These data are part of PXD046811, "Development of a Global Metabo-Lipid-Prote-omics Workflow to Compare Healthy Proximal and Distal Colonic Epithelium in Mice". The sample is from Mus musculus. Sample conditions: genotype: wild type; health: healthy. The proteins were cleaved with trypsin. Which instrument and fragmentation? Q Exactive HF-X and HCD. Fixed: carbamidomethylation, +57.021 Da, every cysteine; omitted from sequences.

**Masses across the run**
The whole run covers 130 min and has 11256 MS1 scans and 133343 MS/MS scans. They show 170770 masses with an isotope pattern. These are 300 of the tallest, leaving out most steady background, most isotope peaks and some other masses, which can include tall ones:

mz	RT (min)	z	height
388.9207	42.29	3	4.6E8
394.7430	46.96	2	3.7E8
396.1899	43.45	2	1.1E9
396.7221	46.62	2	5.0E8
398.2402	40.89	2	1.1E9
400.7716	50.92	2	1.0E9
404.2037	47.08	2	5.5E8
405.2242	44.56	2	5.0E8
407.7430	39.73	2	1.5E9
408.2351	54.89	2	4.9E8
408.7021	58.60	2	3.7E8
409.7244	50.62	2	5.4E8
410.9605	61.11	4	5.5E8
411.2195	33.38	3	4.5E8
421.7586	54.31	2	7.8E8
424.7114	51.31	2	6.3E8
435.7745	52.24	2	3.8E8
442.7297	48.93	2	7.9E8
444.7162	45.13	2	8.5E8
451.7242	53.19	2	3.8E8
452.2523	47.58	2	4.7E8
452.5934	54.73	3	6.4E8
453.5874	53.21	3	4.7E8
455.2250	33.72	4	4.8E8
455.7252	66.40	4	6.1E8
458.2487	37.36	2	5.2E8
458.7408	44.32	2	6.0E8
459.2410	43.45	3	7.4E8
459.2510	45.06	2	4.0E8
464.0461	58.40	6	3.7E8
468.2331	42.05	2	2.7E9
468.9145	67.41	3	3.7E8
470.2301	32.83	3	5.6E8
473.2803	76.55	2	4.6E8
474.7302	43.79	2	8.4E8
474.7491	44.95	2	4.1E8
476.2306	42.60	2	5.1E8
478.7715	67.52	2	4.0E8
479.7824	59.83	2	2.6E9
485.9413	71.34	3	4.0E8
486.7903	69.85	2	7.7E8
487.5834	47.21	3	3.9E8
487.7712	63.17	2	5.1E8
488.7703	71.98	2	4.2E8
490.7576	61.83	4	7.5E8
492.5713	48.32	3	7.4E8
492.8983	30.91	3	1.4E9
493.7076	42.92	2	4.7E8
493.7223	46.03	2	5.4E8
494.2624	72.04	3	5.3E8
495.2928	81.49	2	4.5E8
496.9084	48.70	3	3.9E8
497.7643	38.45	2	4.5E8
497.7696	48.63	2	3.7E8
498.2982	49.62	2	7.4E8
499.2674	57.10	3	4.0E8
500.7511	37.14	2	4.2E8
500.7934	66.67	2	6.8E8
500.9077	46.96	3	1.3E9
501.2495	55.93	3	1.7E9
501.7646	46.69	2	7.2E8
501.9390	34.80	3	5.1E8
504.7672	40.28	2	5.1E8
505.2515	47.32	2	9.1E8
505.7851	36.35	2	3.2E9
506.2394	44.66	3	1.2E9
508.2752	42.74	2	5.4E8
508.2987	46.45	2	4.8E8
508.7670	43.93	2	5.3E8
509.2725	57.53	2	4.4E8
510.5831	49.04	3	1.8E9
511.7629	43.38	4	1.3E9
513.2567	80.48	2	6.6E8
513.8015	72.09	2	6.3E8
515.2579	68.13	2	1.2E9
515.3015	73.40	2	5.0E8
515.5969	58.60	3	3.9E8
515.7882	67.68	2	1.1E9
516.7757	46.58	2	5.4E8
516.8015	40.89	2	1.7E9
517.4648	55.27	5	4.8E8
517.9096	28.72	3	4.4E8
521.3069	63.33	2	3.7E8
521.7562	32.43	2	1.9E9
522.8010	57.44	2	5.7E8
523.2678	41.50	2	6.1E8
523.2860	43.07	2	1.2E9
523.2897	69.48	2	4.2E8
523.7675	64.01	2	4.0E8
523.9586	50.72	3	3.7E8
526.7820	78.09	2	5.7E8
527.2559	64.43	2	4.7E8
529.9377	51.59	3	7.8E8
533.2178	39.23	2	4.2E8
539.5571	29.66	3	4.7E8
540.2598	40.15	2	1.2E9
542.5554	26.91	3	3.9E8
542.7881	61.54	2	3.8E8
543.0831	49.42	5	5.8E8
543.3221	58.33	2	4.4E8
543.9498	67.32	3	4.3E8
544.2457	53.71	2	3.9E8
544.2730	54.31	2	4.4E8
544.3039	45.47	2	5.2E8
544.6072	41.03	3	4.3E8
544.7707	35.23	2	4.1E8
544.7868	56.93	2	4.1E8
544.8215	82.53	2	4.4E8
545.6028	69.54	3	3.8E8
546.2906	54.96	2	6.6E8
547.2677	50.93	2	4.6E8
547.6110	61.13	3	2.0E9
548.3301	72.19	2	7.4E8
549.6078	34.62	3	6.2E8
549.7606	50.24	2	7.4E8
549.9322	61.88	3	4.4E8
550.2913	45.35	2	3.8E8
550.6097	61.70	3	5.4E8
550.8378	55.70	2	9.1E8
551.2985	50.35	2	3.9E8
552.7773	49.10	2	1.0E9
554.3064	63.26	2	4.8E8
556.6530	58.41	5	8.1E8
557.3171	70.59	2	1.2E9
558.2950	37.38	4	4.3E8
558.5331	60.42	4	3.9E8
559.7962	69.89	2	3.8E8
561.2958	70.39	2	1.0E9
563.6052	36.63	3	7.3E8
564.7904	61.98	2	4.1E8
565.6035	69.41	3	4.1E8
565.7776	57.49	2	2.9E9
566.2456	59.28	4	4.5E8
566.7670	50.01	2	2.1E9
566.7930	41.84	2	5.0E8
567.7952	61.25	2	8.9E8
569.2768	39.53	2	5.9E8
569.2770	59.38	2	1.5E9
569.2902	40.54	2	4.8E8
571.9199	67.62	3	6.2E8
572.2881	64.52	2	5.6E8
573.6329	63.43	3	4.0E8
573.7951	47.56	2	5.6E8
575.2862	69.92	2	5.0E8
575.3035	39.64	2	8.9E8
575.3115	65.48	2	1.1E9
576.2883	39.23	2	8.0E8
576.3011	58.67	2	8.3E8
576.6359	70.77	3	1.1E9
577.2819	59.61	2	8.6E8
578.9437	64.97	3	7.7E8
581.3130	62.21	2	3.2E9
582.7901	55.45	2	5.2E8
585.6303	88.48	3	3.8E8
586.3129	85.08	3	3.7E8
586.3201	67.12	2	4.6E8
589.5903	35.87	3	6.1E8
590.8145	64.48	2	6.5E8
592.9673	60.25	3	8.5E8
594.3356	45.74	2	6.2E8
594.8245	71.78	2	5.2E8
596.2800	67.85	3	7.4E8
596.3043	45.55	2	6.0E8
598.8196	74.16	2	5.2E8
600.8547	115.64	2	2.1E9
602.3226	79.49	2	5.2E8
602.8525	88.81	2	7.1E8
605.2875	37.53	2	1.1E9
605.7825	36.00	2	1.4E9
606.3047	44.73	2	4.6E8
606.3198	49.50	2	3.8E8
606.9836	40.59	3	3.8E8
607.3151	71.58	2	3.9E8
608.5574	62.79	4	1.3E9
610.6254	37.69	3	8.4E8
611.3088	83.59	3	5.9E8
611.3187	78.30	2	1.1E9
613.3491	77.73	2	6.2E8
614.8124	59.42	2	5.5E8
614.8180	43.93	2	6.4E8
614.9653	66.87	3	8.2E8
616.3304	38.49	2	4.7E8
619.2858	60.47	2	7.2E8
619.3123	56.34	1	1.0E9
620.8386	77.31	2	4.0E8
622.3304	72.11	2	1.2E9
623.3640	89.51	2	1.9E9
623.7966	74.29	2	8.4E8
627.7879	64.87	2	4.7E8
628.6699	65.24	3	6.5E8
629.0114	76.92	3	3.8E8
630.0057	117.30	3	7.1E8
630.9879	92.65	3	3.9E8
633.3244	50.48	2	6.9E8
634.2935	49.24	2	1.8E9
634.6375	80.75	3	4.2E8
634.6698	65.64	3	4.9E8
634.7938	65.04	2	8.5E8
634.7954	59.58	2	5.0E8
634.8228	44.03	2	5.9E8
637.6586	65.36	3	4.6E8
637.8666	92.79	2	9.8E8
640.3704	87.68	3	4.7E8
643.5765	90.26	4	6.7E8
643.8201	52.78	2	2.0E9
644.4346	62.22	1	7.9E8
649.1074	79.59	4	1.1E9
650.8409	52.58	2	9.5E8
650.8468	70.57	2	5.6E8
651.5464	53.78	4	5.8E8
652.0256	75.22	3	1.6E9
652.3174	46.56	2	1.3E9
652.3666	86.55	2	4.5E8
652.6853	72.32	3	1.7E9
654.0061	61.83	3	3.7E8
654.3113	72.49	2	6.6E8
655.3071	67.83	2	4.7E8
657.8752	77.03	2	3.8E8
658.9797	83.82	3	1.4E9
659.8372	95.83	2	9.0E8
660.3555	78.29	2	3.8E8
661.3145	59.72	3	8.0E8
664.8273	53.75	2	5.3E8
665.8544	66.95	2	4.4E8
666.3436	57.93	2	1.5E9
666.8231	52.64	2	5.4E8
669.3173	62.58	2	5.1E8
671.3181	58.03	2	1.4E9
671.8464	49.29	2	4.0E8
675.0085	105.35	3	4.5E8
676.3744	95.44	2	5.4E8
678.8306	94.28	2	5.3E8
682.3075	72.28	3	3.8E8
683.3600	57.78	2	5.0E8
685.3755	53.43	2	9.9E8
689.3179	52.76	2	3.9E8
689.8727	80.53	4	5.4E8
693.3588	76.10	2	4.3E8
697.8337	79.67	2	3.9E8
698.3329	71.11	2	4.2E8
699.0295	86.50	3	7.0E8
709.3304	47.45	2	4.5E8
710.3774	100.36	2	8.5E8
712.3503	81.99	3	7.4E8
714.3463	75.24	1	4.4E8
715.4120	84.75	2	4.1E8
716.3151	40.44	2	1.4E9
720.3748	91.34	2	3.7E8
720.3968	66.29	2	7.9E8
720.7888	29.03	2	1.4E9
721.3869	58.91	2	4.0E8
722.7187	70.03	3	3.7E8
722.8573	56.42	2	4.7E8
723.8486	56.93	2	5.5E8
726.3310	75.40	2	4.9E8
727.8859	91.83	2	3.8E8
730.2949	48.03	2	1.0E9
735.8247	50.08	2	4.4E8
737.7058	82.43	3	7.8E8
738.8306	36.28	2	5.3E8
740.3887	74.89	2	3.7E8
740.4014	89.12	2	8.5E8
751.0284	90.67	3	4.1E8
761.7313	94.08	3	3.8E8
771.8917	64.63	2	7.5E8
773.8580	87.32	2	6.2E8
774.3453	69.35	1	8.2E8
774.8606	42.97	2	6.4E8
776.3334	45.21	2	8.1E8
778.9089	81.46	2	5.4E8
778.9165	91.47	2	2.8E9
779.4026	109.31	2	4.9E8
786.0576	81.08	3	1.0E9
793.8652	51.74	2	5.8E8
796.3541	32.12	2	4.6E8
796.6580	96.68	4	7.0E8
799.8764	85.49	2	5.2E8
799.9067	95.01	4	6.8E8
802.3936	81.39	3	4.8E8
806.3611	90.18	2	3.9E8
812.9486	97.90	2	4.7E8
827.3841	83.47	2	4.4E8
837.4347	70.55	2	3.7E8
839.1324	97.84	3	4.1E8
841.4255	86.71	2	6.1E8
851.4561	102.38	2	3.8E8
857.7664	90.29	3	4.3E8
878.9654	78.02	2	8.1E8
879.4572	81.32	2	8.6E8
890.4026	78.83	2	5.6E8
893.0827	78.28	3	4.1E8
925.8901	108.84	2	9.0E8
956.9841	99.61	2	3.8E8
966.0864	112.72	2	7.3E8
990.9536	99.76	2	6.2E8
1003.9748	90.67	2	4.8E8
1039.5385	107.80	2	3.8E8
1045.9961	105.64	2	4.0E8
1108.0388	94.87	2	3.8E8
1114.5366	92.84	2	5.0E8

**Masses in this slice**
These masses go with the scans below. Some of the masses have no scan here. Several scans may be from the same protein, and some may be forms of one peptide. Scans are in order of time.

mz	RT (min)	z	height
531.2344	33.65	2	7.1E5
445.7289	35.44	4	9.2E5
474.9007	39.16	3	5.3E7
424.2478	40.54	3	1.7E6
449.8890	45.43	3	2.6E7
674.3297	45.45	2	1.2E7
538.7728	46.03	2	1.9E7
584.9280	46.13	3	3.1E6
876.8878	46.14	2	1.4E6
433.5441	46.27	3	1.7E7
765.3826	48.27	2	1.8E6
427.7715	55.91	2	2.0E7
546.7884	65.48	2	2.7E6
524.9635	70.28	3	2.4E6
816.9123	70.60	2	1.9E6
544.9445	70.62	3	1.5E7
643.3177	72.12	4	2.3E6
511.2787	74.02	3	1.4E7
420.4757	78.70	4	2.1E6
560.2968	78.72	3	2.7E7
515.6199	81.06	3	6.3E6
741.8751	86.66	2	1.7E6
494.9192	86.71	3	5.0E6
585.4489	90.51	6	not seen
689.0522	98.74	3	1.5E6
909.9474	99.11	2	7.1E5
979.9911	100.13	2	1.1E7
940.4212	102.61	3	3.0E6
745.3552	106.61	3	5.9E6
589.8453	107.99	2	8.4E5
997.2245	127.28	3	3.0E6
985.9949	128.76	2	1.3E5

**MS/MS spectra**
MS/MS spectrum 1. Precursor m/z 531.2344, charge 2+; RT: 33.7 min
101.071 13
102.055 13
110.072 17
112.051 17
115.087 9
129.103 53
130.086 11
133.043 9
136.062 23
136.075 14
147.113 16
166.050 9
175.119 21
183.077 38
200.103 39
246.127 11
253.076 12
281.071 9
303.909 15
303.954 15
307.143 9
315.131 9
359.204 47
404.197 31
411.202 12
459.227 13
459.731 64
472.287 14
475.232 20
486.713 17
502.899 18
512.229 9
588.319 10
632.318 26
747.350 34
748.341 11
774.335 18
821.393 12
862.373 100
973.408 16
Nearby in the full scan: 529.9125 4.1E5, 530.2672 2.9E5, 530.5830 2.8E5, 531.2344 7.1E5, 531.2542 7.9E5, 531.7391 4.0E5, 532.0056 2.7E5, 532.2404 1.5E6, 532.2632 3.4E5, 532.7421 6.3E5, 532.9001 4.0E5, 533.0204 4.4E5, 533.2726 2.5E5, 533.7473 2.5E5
Match: AQDDCLPSR - 0.90
Protein: Histidine-rich glycoprotein (Hrg, Q9ESB3)
Assignments:
862.373	y7
359.204	y3
200.103	b2
183.077	b2-NH3
747.350	y6
632.318	y5
175.119	y1
486.713	y8-H2O++
973.408	y8-NH3
472.287	y4
101.071	Q immonium
133.043	C(cam) immonium
315.131	b3

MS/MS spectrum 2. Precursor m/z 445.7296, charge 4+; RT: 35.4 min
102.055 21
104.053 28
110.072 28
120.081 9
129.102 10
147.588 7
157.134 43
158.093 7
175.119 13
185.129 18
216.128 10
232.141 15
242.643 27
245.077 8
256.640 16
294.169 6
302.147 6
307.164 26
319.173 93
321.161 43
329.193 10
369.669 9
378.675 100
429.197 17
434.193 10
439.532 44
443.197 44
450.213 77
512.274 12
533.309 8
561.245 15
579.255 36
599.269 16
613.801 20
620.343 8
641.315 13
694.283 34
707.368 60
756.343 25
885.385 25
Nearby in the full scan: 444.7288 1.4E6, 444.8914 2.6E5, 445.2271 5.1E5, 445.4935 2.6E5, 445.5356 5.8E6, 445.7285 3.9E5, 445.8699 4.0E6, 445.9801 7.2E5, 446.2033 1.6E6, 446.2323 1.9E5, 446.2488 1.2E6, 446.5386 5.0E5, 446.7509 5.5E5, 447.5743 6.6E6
Match: TRAPQSMRPEAGPREP - 0.60
Protein: von Willebrand factor A domain-containing protein 1 (Vwa1, Q8R2Z5), if the peptide is right
Assignments:
104.053	M immonium
102.055	E immonium
613.801	y11++
329.193	b3
369.669	y7-NH3++
Likely co-fragmented peptide: HRAFEDEMSGR (3+), giving y1 175.119, y2 232.141, b2 294.169, y3 319.173, y4 450.213, b4 512.274, y5 579.255, b5 641.315, y6 694.283, b6 756.343, b7 885.385

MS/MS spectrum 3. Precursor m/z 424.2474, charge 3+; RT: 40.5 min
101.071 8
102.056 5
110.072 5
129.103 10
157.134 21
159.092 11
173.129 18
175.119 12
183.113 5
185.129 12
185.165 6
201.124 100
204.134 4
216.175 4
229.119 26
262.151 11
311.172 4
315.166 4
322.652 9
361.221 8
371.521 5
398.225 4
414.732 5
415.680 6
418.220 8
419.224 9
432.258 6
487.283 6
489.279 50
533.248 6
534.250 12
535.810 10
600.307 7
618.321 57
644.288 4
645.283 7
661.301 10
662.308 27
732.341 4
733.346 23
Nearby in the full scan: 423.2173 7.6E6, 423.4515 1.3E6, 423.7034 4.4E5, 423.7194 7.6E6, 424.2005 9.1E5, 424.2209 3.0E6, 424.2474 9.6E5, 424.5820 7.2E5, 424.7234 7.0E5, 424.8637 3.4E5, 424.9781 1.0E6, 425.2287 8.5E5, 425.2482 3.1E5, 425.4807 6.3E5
Match: SLPPVVHTVHGK - 0.40
Protein: Liver carboxylesterase 1 (Ces1, Q8VCC2), if the peptide is right
Assignments:
201.124	b2
173.129	a2
262.151	y5-H2O++
129.103	y1-H2O
535.810	y10++
487.283	y9++
110.072	H immonium
183.113	b2-H2O
204.134	y2

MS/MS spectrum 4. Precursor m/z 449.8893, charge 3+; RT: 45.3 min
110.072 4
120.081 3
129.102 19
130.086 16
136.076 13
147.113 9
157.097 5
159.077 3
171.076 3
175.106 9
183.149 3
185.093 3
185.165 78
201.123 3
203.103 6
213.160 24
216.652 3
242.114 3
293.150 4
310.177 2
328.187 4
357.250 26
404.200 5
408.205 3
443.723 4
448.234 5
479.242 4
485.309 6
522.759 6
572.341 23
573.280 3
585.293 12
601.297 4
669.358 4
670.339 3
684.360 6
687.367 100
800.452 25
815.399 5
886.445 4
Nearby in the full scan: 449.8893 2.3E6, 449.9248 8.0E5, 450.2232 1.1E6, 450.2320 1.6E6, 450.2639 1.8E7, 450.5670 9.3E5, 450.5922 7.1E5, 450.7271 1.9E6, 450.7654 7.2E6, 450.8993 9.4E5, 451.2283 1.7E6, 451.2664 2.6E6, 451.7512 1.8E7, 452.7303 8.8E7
Match: TTTSAAMVHCLR - 0.99
Protein: Liver carboxylesterase 1 (Ces1, Q8VCC2)
Assignments:
585.293	y4
175.106	a2
684.360	y5
522.759	y9++
203.103	b2
815.399	y6
448.234	y3
110.072	H immonium
886.445	y7
479.242	y8++
293.150	y4++
443.723	y7++
573.280	y10++
185.093	b2-H2O
408.205	y6++

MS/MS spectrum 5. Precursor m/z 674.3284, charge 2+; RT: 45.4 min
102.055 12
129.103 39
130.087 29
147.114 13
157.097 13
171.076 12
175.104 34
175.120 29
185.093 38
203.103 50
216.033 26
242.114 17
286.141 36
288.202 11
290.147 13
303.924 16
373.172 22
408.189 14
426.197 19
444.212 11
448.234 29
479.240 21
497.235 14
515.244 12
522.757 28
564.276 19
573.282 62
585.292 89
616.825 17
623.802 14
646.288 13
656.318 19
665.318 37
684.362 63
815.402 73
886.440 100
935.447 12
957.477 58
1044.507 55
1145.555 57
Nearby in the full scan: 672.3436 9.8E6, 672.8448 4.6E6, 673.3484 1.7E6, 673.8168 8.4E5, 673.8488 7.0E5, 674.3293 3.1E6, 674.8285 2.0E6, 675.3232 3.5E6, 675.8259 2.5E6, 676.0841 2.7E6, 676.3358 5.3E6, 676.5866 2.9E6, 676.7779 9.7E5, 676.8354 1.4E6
The same neutral mass as scan 4, in a different charge state and at about the same time. Shared peaks include that scan's y3, y4, y5, y6, y7, y8++, y9++ and y10++.
Match: TTTSAAMVHCLR - 0.99
Protein: Liver carboxylesterase 1 (Ces1, Q8VCC2)
Assignments:
886.440	y7
585.292	y4
815.402	y6
684.362	y5
573.282	y10++
957.477	y8
1145.555	y10
1044.507	y9
203.103	b2
185.093	b2-H2O
665.318	p-H2O++
286.141	b3-H2O
448.234	y3
175.120	y1
522.757	y9++
373.172	b4-H2O
479.240	y8++
564.276	y10-H2O++
623.802	y11++
646.288	b7-H2O
515.244	b6-H2O
444.212	b5-H2O
288.202	y2

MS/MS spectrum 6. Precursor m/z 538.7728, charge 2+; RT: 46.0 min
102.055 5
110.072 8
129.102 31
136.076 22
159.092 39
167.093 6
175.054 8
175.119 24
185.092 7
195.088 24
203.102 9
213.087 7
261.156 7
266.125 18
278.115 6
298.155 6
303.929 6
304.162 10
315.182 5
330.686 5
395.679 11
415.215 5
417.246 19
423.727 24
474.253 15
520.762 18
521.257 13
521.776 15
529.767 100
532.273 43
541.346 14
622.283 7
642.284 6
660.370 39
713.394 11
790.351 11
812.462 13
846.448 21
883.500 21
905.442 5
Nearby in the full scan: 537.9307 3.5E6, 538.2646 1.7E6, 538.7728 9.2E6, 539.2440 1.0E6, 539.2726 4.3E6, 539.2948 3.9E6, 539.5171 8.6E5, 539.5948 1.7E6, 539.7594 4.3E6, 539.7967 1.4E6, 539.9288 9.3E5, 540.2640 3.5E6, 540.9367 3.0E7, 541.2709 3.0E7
Match: ETWKDIER - 0.99
Protein: Thiol S-methyltransferase TMT1B (Tmt1b, Q9DD20)
Assignments:
529.767	p-H2O++
532.273	y4
159.092	W immonium
660.370	y5
175.119	y1
423.727	y6++
846.448	y6
417.246	y3
474.253	y7++
304.162	y2
203.102	a2
213.087	b2-H2O
642.284	b5-H2O
330.686	y5++
102.055	a1
415.215	y6-NH3++
315.182	int(WK)

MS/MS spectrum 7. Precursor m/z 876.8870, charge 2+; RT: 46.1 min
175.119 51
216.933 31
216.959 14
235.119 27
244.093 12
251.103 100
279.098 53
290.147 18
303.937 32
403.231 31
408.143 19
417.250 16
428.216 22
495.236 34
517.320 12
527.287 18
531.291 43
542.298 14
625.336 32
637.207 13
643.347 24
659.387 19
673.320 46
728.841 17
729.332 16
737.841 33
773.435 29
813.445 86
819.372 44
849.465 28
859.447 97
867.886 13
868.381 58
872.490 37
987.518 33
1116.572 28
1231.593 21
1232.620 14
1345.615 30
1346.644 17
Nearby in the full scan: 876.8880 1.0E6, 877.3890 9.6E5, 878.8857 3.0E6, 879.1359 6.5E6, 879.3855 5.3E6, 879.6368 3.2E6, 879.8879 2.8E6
Match: DYENDEDVNKQLDR - 0.99
Protein: Trafficking protein particle complex subunit 3 (Trappc3, O55013)
Assignments:
251.103	a2
868.381	p-NH3++
279.098	b2
175.119	y1
673.320	y11++
819.372	y13++
531.291	y4
872.490	y7
987.518	y8
737.841	y12++
403.231	y3
1345.615	y11
773.435	y6
1116.572	y9
1231.593	y10
659.387	y5
408.143	b3
290.147	y2
728.841	y12-H2O++
729.332	y12-NH3++
637.207	b5
867.886	p-H2O++
244.093	int(EN)

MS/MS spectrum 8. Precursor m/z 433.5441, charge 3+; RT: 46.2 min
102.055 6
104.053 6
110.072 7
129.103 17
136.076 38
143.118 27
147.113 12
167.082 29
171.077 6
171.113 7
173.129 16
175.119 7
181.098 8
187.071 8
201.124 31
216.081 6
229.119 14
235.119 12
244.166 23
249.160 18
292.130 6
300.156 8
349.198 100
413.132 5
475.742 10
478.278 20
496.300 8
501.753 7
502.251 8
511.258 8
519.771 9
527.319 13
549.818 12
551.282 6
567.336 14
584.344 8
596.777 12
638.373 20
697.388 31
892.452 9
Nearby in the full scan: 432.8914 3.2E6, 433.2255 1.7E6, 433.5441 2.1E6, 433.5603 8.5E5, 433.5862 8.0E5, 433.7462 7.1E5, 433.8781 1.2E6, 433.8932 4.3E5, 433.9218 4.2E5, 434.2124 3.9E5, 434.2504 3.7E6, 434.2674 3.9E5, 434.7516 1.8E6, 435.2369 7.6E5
Match: EMGEIHRELNA - 0.60
Protein: Epithelial cell adhesion molecule (Epcam, Q99JW5), if the peptide is right
Assignments:
596.777	b10-NH3++
519.771	y9++
187.071	y2-NH3
300.156	y3-NH3
511.258	y9-NH3++
110.072	H immonium
102.055	a1
104.053	M immonium

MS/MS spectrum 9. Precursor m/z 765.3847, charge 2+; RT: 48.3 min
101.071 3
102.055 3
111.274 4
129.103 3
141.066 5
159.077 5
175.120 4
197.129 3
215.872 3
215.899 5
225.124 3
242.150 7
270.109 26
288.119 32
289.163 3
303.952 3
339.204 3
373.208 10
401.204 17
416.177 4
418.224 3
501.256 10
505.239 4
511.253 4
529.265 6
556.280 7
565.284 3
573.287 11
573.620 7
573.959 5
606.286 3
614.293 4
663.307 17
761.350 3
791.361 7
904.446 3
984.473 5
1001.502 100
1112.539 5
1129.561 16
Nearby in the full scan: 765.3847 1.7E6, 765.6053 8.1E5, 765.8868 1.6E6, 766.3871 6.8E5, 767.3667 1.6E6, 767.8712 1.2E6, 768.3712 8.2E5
Match: ASEIQPLQGTSENR - 0.99
Protein: Isoform 2 of Major facilitator superfamily domain-containing protein 6 (Mfsd6, Q8CBH5-2) (or a close relative)
Assignments:
1001.502	y9
288.119	b3
270.109	b3-H2O
401.204	b4
663.307	y6
1129.561	y10
373.208	a4
501.256	y9++
556.280	y10-H2O++
791.361	y7
242.150	int(IQ)
529.265	b5
141.066	b2-H2O
159.077	b2
984.473	y9-NH3
175.120	y1
511.253	b5-H2O
505.239	y4
904.446	y8
289.163	y2
102.055	E immonium
101.071	Q immonium
339.204	int(IQP)
565.284	y10++
606.286	y5

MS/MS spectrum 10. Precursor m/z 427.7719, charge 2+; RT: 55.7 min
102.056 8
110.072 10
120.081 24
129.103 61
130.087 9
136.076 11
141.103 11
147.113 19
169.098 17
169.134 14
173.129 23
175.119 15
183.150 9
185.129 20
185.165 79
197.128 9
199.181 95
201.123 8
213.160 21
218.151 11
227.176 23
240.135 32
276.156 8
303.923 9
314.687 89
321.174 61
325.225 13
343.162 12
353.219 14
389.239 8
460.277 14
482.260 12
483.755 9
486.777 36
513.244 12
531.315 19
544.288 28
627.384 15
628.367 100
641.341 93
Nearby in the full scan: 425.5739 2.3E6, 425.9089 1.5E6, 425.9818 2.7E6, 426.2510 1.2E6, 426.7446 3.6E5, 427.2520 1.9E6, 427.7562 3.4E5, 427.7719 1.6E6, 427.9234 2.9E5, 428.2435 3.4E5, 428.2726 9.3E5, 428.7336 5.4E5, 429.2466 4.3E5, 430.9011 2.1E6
Match: LIPAAIEK - 0.99
Protein: Liver carboxylesterase 1 (Ces1, Q8VCC2)
Assignments:
628.367	y6
199.181	a2
314.687	y6++
129.103	y1-H2O
240.135	int(PAA)
227.176	b2
531.315	y5
147.113	y1
460.277	y4
353.219	int(IPAA)
482.260	int(PAAIE)
130.087	y1-NH3
276.156	y2
102.056	E immonium
389.239	y3

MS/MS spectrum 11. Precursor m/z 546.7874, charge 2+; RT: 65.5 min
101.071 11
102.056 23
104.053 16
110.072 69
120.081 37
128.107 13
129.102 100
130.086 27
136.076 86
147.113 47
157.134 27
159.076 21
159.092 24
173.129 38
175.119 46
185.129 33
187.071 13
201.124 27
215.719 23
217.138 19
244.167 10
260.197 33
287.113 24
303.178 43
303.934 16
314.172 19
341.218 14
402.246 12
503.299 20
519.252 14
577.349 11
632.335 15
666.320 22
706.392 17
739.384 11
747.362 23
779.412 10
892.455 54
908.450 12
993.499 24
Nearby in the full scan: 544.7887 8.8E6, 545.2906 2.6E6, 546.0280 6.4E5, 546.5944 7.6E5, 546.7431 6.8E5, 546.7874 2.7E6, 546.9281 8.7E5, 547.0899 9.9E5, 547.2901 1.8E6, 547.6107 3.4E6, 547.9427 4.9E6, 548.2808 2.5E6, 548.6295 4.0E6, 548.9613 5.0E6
Match: LAELFTN[+0.9840]QR - 0.98
Protein: Liver carboxylesterase 1 (Ces1, Q8VCC2)
Assignments:
175.119	y1
303.178	y2
120.081	F immonium
185.129	b2
157.134	a2
102.056	E immonium
666.320	y5
314.172	b3
519.252	y4
908.450	y7
101.071	Q immonium
779.412	y6

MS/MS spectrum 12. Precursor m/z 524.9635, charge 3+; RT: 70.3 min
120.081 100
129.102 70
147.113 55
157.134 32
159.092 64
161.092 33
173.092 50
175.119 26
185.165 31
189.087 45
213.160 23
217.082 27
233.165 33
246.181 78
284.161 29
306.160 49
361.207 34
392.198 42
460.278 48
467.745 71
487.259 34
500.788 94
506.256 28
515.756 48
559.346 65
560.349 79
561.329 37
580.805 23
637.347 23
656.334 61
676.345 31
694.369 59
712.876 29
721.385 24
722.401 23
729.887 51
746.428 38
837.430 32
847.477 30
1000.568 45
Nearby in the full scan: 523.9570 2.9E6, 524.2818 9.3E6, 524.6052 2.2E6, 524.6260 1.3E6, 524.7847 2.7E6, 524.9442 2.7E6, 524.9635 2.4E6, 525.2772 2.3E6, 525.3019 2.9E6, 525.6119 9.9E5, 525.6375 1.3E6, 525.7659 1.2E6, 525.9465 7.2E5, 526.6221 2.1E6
Match: TSLVATPGIDKLTEK - 0.60
Protein: Protein HID1 (Hid1, Q8R1F6), if the peptide is right
Assignments:
500.788	y9++
129.102	y1-H2O
147.113	y1
1000.568	y9
189.087	b2
161.092	a2
284.161	b3-H2O

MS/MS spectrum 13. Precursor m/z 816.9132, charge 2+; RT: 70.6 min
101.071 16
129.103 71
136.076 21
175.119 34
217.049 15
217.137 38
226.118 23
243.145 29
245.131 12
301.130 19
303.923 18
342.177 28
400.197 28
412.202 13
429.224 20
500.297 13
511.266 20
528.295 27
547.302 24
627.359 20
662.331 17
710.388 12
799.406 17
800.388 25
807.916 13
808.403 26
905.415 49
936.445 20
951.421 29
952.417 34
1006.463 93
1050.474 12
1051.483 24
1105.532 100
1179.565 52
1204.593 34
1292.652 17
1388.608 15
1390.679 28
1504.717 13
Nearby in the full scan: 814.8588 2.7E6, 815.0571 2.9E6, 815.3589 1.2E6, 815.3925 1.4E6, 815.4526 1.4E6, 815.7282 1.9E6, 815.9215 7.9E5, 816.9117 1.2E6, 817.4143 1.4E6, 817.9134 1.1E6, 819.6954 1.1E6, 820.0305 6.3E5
Match: KNWVVTGADDMQIR - 0.99
Protein: Coatomer subunit beta' (Copb2, O55029)
Assignments:
1105.532	y10
1006.463	y9
905.415	y8
1204.593	y11
175.119	y1
243.145	b2
400.197	int(NWV)
1390.679	y12
528.295	b4
808.403	p-NH3++
547.302	y4
226.118	b2-NH3
429.224	b3
627.359	b5
511.266	b4-NH3
301.130	int(NW)
662.331	y5
101.071	Q immonium
412.202	b3-NH3
500.297	a4
1504.717	y13

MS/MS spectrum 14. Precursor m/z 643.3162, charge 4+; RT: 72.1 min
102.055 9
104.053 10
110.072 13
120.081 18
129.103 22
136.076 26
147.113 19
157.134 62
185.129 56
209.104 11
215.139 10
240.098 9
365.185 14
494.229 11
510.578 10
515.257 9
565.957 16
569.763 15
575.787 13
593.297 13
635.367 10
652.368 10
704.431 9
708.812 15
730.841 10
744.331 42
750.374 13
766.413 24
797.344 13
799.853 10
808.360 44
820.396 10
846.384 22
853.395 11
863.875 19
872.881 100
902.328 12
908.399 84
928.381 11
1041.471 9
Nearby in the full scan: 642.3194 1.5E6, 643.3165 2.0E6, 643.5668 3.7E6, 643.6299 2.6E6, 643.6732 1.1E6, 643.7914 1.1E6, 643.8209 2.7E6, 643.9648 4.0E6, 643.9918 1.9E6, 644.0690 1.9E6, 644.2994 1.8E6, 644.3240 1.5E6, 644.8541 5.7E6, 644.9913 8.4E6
Match: KKQHQTMMHYFCALNTLQYK - 0.90
Protein: DCC-interacting protein 13-alpha (Appl1, Q8K3H0)
Assignments:
136.076	Y immonium
766.413	y6
129.103	b2++
846.384	b13++
147.113	y1
120.081	F immonium
110.072	H immonium
575.787	b9++
652.368	y5
104.053	M immonium

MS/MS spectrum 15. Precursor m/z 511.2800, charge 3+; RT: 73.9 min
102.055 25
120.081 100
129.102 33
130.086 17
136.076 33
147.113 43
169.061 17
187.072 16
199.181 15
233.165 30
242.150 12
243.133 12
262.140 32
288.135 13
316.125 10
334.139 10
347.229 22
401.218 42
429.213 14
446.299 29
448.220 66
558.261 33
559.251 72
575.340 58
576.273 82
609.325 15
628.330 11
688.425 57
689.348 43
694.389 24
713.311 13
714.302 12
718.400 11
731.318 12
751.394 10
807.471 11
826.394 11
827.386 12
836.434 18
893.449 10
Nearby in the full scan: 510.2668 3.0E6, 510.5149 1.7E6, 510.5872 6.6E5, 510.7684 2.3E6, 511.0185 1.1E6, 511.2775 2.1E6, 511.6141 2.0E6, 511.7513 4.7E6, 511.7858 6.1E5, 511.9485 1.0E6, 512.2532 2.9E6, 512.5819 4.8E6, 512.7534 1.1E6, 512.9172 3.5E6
Match: QKTEDELLEVSLK - 0.99
Protein: Liver carboxylesterase 1 (Ces1, Q8VCC2)
Assignments:
120.081	b2-H2O++
575.340	y5
688.425	y6
147.113	y1
129.102	y1-H2O
446.299	y4
102.055	E immonium
347.229	y3
130.086	y1-NH3
713.311	b6-H2O
731.318	b6
827.386	b7-NH3
826.394	b7-H2O
Likely co-fragmented peptide: EGFIQWDK (2+), giving b2 187.072, y2 262.140, b3 334.139, y3 448.220, y6 836.434, y7 893.449

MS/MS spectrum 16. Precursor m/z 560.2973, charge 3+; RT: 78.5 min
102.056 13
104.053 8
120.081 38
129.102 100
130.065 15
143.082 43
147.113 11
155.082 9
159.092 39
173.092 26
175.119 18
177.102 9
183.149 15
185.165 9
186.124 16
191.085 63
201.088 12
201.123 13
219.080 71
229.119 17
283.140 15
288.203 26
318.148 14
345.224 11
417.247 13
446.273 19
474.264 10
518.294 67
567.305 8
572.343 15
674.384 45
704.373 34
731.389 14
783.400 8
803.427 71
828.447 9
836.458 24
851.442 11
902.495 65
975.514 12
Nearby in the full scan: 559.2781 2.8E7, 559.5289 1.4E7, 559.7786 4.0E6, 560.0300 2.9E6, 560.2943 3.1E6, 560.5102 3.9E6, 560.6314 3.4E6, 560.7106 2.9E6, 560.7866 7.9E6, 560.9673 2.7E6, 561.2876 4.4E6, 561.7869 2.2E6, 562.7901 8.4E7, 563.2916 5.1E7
Match: LKDKEVDFWTELR - 0.99
Protein: Liver carboxylesterase 1 (Ces1, Q8VCC2)
Assignments:
518.294	y4
159.092	W immonium
120.081	F immonium
704.373	y5
288.203	y2
175.119	y1
102.056	E immonium
417.247	y3
975.514	b8
851.442	y6
828.447	b7
783.400	y12++
Likely co-fragmented peptide: SMVEDITGLR (2+), giving b2 219.080, b3 318.148, y3 345.224, y4 446.273, y6 674.384, y7 803.427, y8 902.495

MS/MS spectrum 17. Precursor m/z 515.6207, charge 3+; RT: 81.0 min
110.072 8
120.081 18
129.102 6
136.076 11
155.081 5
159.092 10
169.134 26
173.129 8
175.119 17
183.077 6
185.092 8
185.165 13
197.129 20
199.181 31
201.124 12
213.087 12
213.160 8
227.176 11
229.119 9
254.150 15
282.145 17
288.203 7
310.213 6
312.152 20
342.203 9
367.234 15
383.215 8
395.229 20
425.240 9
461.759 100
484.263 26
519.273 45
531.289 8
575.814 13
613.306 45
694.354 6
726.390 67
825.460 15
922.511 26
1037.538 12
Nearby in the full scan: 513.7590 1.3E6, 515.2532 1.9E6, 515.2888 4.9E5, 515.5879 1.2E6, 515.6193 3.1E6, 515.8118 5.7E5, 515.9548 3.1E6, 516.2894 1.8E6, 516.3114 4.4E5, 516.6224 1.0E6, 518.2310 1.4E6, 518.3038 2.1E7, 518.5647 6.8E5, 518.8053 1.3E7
Match: no peptide assigned

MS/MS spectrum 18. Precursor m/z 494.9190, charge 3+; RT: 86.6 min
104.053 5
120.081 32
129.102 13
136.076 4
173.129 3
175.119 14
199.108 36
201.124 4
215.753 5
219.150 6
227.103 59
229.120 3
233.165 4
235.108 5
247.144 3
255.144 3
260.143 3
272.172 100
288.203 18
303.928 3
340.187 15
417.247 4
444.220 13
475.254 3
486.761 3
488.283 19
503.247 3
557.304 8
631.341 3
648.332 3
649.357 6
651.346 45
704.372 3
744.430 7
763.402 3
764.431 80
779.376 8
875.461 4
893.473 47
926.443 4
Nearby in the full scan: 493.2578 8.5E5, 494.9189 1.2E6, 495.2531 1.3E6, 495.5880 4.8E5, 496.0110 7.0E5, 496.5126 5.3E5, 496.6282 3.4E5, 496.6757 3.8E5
Match: MKFGTVDFLGDPR - 0.99
Protein: Liver carboxylesterase 1 (Ces1, Q8VCC2)
Assignments:
272.172	y2
120.081	F immonium
175.119	y1
444.220	y4
779.376	b7
557.304	y5
104.053	M immonium
926.443	b8
704.372	y6
475.254	int(VDFL)
260.143	b2
255.144	y2-NH3

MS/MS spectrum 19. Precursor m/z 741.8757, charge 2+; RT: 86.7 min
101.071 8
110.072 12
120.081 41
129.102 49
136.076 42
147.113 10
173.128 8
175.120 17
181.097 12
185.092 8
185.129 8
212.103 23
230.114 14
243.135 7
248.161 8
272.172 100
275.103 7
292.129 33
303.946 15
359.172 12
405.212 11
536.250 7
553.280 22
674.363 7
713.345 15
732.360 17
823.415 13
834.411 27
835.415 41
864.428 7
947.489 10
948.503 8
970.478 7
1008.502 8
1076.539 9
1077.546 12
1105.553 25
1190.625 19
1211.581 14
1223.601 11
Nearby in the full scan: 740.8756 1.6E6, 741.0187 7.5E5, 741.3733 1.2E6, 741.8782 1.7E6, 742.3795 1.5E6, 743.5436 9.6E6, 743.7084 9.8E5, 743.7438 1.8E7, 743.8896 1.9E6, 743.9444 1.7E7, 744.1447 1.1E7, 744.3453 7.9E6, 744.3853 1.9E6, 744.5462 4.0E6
Match: MKFGTVDFLGDPR - 0.90
Protein: Liver carboxylesterase 1 (Ces1, Q8VCC2)
Assignments:
272.172	y2
120.081	F immonium
175.120	y1
1211.581	b11
405.212	int(FGTV)
1223.601	y11
1076.539	y10

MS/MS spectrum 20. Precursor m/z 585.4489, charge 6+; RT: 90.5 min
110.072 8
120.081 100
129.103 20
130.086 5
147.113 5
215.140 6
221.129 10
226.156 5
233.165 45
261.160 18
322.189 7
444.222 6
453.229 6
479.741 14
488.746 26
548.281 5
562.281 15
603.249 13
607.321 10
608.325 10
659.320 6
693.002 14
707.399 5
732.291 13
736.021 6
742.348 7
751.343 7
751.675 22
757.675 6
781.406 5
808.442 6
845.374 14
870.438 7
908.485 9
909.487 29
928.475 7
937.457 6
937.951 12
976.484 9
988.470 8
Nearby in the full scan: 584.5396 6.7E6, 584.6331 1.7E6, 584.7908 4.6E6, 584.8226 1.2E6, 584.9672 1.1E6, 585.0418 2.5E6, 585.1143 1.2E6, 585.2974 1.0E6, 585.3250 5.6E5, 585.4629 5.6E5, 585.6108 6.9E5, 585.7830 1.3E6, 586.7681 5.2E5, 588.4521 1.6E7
Match: not identified

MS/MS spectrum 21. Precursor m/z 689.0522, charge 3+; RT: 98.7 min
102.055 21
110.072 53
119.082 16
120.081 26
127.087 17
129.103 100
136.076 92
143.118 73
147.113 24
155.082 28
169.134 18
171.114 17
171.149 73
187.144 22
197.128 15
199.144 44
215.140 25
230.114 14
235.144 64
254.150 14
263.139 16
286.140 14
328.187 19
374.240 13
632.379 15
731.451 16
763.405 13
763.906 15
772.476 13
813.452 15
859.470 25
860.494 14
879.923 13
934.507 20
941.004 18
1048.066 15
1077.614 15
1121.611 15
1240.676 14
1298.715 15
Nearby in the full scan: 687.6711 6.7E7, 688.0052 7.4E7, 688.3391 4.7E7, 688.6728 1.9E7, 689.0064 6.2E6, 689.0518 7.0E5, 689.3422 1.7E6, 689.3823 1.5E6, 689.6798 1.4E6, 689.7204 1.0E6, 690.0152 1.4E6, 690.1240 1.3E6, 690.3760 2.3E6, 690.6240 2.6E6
Match: VVELVDAVYGPYKPFQLK - 0.90
Protein: Conserved oligomeric Golgi complex subunit 7 (Cog7, Q3UM29)
Assignments:
129.103	y1-H2O
136.076	Y immonium
171.149	a2
199.144	b2
120.081	F immonium
147.113	y1
102.055	E immonium
328.187	b3
763.906	y13++ iso1
1077.614	y9
632.379	y5
1240.676	y10
286.140	int(VDA)
763.405	y13++

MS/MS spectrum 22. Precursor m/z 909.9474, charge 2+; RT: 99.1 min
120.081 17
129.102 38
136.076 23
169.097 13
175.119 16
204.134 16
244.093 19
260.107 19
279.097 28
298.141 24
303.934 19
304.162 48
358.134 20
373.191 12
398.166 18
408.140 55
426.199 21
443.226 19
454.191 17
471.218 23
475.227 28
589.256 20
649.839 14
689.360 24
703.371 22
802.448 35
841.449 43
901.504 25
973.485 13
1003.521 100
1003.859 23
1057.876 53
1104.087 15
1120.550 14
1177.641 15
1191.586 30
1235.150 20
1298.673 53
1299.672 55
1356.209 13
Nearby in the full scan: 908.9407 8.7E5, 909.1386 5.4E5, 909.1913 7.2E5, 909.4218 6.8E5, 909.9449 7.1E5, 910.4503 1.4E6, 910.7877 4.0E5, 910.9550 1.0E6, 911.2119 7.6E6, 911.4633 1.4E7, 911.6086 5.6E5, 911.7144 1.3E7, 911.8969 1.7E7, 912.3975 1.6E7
Match: DGKNNVAFMSYFLQGK - 0.90
Protein: Coatomer subunit beta' (Copb2, O55029)
Assignments:
129.102	y1-H2O
1191.586	y10
136.076	Y immonium
398.166	b4-NH3
120.081	F immonium
204.134	y2
1120.550	y9
973.485	y8

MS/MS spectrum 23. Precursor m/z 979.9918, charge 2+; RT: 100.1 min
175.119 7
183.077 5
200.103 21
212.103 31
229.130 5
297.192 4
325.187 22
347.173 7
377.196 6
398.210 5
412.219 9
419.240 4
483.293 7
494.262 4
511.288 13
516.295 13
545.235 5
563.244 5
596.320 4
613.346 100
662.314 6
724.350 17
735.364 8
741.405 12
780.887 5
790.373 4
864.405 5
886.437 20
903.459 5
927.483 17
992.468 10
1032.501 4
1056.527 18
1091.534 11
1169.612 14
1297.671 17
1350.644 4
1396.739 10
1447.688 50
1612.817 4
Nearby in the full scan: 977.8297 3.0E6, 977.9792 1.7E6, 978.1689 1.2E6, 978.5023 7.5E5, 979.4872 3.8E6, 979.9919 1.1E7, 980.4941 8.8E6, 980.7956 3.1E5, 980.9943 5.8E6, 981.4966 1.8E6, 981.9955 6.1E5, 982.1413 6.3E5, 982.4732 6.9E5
Match: AQFSEVQLEWQPPPFR - 0.99
Protein: Thiol S-methyltransferase TMT1B (Tmt1b, Q9DD20)
Assignments:
613.346	y5
200.103	b2
886.437	b8-NH3
1056.527	y8
927.483	y7
1297.671	y10
1169.612	y9
516.295	y4
741.405	y6
1396.739	y11
175.119	y1
347.173	b3
662.314	b6
563.244	b5
183.077	b2-NH3
545.235	b5-H2O
903.459	b8
419.240	y3
1032.501	b9
790.373	b7
596.320	y5-NH3
1612.817	y13
Likely co-fragmented peptide: VSPNLPCVVQEGAMVMAR (2+), giving y3 377.196, b5 511.288, y7 735.364, y8 864.405, y9 992.468, y10 1091.534, y13 1447.688

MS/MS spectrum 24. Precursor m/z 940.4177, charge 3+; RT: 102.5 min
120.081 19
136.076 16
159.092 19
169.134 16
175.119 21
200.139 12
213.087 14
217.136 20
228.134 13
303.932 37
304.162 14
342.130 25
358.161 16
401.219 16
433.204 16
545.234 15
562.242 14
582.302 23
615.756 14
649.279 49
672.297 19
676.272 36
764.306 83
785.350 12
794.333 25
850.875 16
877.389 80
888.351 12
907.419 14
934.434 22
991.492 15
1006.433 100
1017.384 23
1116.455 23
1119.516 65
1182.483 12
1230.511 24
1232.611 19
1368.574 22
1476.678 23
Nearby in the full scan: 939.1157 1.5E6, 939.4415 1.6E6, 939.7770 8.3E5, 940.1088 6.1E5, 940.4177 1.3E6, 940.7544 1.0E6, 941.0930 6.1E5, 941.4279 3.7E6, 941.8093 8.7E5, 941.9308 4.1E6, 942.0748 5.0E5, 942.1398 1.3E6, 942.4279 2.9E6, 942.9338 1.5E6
Match: GRESDMPDEVNIDELLELDSEEER - 0.90
Protein: Protein phosphatase 1 regulatory subunit 14A (Ppp1r14a, Q91VC7)
Assignments:
1006.433	y8
764.306	y6
877.389	y7
1119.516	y9
649.279	y5
676.272	b6
342.130	int(PDE)
794.333	b14++
1230.511	b11
1476.678	y12
1116.455	b10
175.119	y1
672.297	b12++
1232.611	y10
358.161	int(IDE)
850.875	b15++
433.204	y3
545.234	b5
213.087	int(PD)
562.242	y4
907.419	b16++
304.162	y2
615.756	b11++
228.134	int(NI)
888.351	b8
200.139	int(NI-CO)

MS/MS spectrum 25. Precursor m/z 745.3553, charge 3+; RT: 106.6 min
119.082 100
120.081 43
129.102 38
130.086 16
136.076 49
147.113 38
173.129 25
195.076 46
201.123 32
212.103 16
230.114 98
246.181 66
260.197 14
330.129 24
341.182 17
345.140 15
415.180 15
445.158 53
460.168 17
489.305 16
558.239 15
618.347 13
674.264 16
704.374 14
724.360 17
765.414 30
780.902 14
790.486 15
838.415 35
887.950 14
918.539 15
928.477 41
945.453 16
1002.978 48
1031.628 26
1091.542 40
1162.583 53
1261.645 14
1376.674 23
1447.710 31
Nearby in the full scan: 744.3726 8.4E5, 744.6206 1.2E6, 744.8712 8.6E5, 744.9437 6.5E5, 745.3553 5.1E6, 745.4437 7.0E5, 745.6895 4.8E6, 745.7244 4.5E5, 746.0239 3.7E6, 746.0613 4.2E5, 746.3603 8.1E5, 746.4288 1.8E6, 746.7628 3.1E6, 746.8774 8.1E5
Match: TQDDVDIADVAYYFEKDVK - 0.99
Protein: Epithelial cell adhesion molecule (Epcam, Q99JW5)
Assignments:
230.114	b2
246.181	y2
445.158	int(DDVD)
1162.583	y9
136.076	Y immonium
1002.978	y17++
120.081	F immonium
928.477	y7
1091.542	y8
129.102	y1-H2O
147.113	y1
838.415	y14++
1447.710	y12
765.414	y6
330.129	int(DDV)
1376.674	y11
724.360	y12++
460.168	b4
212.103	b2-H2O
130.086	y1-NH3
489.305	y4
674.264	b6
415.180	int(DIAD)
345.140	b3
1261.645	y10
780.902	y13++
887.950	y15++
618.347	y5

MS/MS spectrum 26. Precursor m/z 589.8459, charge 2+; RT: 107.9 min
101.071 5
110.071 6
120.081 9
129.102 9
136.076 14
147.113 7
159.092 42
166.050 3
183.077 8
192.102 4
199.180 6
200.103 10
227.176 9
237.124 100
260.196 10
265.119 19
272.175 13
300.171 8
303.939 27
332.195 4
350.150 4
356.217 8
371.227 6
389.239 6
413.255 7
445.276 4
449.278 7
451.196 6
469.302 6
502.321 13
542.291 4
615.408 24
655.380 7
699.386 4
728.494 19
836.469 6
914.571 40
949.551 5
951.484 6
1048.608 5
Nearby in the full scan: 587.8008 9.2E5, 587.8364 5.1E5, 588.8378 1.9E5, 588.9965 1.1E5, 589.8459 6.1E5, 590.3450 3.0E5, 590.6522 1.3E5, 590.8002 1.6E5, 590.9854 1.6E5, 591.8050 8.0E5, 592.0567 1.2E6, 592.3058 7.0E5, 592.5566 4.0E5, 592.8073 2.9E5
Match: TYWIIIELK - 0.99
Protein: Epithelial cell adhesion molecule (Epcam, Q99JW5)
Assignments:
237.124	a2
159.092	W immonium
914.571	y7
615.408	y5
265.119	b2
728.494	y6
136.076	Y immonium
502.321	y4
272.175	int(WI-CO)
260.196	y2
129.102	y1-H2O
227.176	int(II)
300.171	int(WI)
356.217	int(IIE)
147.113	y1
413.255	int(WII)
449.278	y7-NH3++
451.196	b3
389.239	y3
199.180	int(II-CO)
371.227	y3-H2O
469.302	int(IIIE)
350.150	int(YW)

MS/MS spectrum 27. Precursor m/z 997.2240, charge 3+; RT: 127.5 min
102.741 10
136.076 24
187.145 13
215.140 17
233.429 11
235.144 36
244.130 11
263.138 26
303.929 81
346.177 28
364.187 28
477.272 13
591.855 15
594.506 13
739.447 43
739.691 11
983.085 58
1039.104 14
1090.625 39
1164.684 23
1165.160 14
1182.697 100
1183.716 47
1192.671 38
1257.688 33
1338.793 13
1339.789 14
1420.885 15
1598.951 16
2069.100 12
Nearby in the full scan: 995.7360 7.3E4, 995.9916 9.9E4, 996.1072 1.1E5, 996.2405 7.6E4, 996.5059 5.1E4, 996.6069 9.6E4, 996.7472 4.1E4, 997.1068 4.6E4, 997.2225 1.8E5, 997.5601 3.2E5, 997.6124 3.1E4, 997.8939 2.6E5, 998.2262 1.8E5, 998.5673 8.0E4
Match: YVTLEGFSQPVAVFLGVPFAKPPLGSLR - 0.90
Protein: Liver carboxylesterase 1 (Ces1, Q8VCC2)
Assignments:
1182.697	y11
983.085	y19++
739.447	y7
1090.625	y21++
1192.671	y23++
235.144	a2
364.187	b3
346.177	b3-H2O
263.138	b2
136.076	Y immonium
1164.684	y11-H2O
215.140	int(TL)
1598.951	y15
591.855	y11++
1339.789	y13 iso1
477.272	b4
187.145	int(TL-CO)
1338.793	y13

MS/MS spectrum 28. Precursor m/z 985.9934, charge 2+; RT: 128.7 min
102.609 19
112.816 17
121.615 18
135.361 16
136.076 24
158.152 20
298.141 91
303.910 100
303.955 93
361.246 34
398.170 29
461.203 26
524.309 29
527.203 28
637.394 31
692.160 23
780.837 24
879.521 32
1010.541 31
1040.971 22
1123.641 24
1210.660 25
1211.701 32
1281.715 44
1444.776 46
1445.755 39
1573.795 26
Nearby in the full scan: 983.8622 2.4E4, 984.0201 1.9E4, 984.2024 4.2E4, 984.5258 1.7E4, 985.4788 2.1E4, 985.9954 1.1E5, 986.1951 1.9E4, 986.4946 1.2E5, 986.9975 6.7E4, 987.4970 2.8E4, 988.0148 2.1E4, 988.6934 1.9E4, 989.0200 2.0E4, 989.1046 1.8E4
Match: DNPAEYASLMEILYTLK - 0.99
Protein: Conserved oligomeric Golgi complex subunit 7 (Cog7, Q3UM29)
Assignments:
298.141	int(PAE)
1444.776	y12
1281.715	y11
361.246	y3
879.521	y7
1010.541	y8
637.394	y5
398.170	b4
524.309	y4
527.203	b5
461.203	int(PAEY)
1573.795	y13
1210.660	y10
136.076	Y immonium
1123.641	y9

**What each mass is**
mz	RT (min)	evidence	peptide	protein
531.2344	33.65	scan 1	AQDDCLPSR	Hrg
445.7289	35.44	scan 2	TRAPQSMRPEAGPREP (uncertain)	Vwa1, if the peptide is right
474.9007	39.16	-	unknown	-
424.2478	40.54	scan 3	SLPPVVHTVHGK (only a guess)	Ces1, if the peptide is right
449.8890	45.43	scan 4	TTTSAAMVHCLR	Ces1
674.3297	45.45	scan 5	TTTSAAMVHCLR	Ces1
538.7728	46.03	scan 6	ETWKDIER	Tmt1b
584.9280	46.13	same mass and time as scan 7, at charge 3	DYENDEDVNKQLDR	Trappc3
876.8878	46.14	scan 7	DYENDEDVNKQLDR	Trappc3
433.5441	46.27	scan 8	EMGEIHRELNA (uncertain)	Epcam, if the peptide is right
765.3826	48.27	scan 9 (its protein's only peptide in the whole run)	ASEIQPLQGTSENR	Mfsd6 (or a close relative) (rests on one peptide)
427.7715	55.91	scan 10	LIPAAIEK	Ces1
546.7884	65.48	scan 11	LAELFTN[+0.9840]QR	Ces1
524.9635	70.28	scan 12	TSLVATPGIDKLTEK (uncertain)	Hid1, if the peptide is right
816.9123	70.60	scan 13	KNWVVTGADDMQIR	Copb2
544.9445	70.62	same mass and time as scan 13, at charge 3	KNWVVTGADDMQIR	Copb2
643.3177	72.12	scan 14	KKQHQTMMHYFCALNTLQYK	Appl1
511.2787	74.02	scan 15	QKTEDELLEVSLK	Ces1
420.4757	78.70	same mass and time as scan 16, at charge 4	LKDKEVDFWTELR	Ces1
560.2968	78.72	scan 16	LKDKEVDFWTELR	Ces1
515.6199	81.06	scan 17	unknown	-
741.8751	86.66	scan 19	MKFGTVDFLGDPR	Ces1
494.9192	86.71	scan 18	MKFGTVDFLGDPR	Ces1
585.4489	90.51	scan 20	unknown	-
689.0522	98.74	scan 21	VVELVDAVYGPYKPFQLK	Cog7
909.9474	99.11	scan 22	DGKNNVAFMSYFLQGK	Copb2
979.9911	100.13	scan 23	AQFSEVQLEWQPPPFR	Tmt1b
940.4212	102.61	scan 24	GRESDMPDEVNIDELLELDSEEER	Ppp1r14a
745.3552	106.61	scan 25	TQDDVDIADVAYYFEKDVK	Epcam
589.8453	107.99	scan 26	TYWIIIELK	Epcam
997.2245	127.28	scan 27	YVTLEGFSQPVAVFLGVPFAKPPLGSLR	Ces1
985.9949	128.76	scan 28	DNPAEYASLMEILYTLK	Cog7

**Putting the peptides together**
- Scans 4, 5, 10, 11, 15, 16, 18, 19 and 27: 7 peptides of Liver carboxylesterase 1 (Ces1, Q8VCC2). These scans cover residues 37-64, 97-105, 275-312, 393-400 and 537-549 of its 565 residues. Scan 3 may belong here too.
- Scans 6 and 23: 2 peptides of Thiol S-methyltransferase TMT1B (Tmt1b, Q9DD20). These scans cover residues 207-230 of its 244 residues.
- Scans 13 and 22: 2 peptides of Coatomer subunit beta' (Copb2, O55029). These scans cover residues 69-82 and 722-737 of its 905 residues.
- Scans 21 and 28: 2 peptides of Conserved oligomeric Golgi complex subunit 7 (Cog7, Q3UM29). These scans cover residues 344-361 and 538-554 of its 770 residues.
- Scans 25 and 26: 2 peptides of Epithelial cell adhesion molecule (Epcam, Q99JW5). These scans cover residues 141-149 and 203-221 of its 315 residues. Scan 8 may belong here too.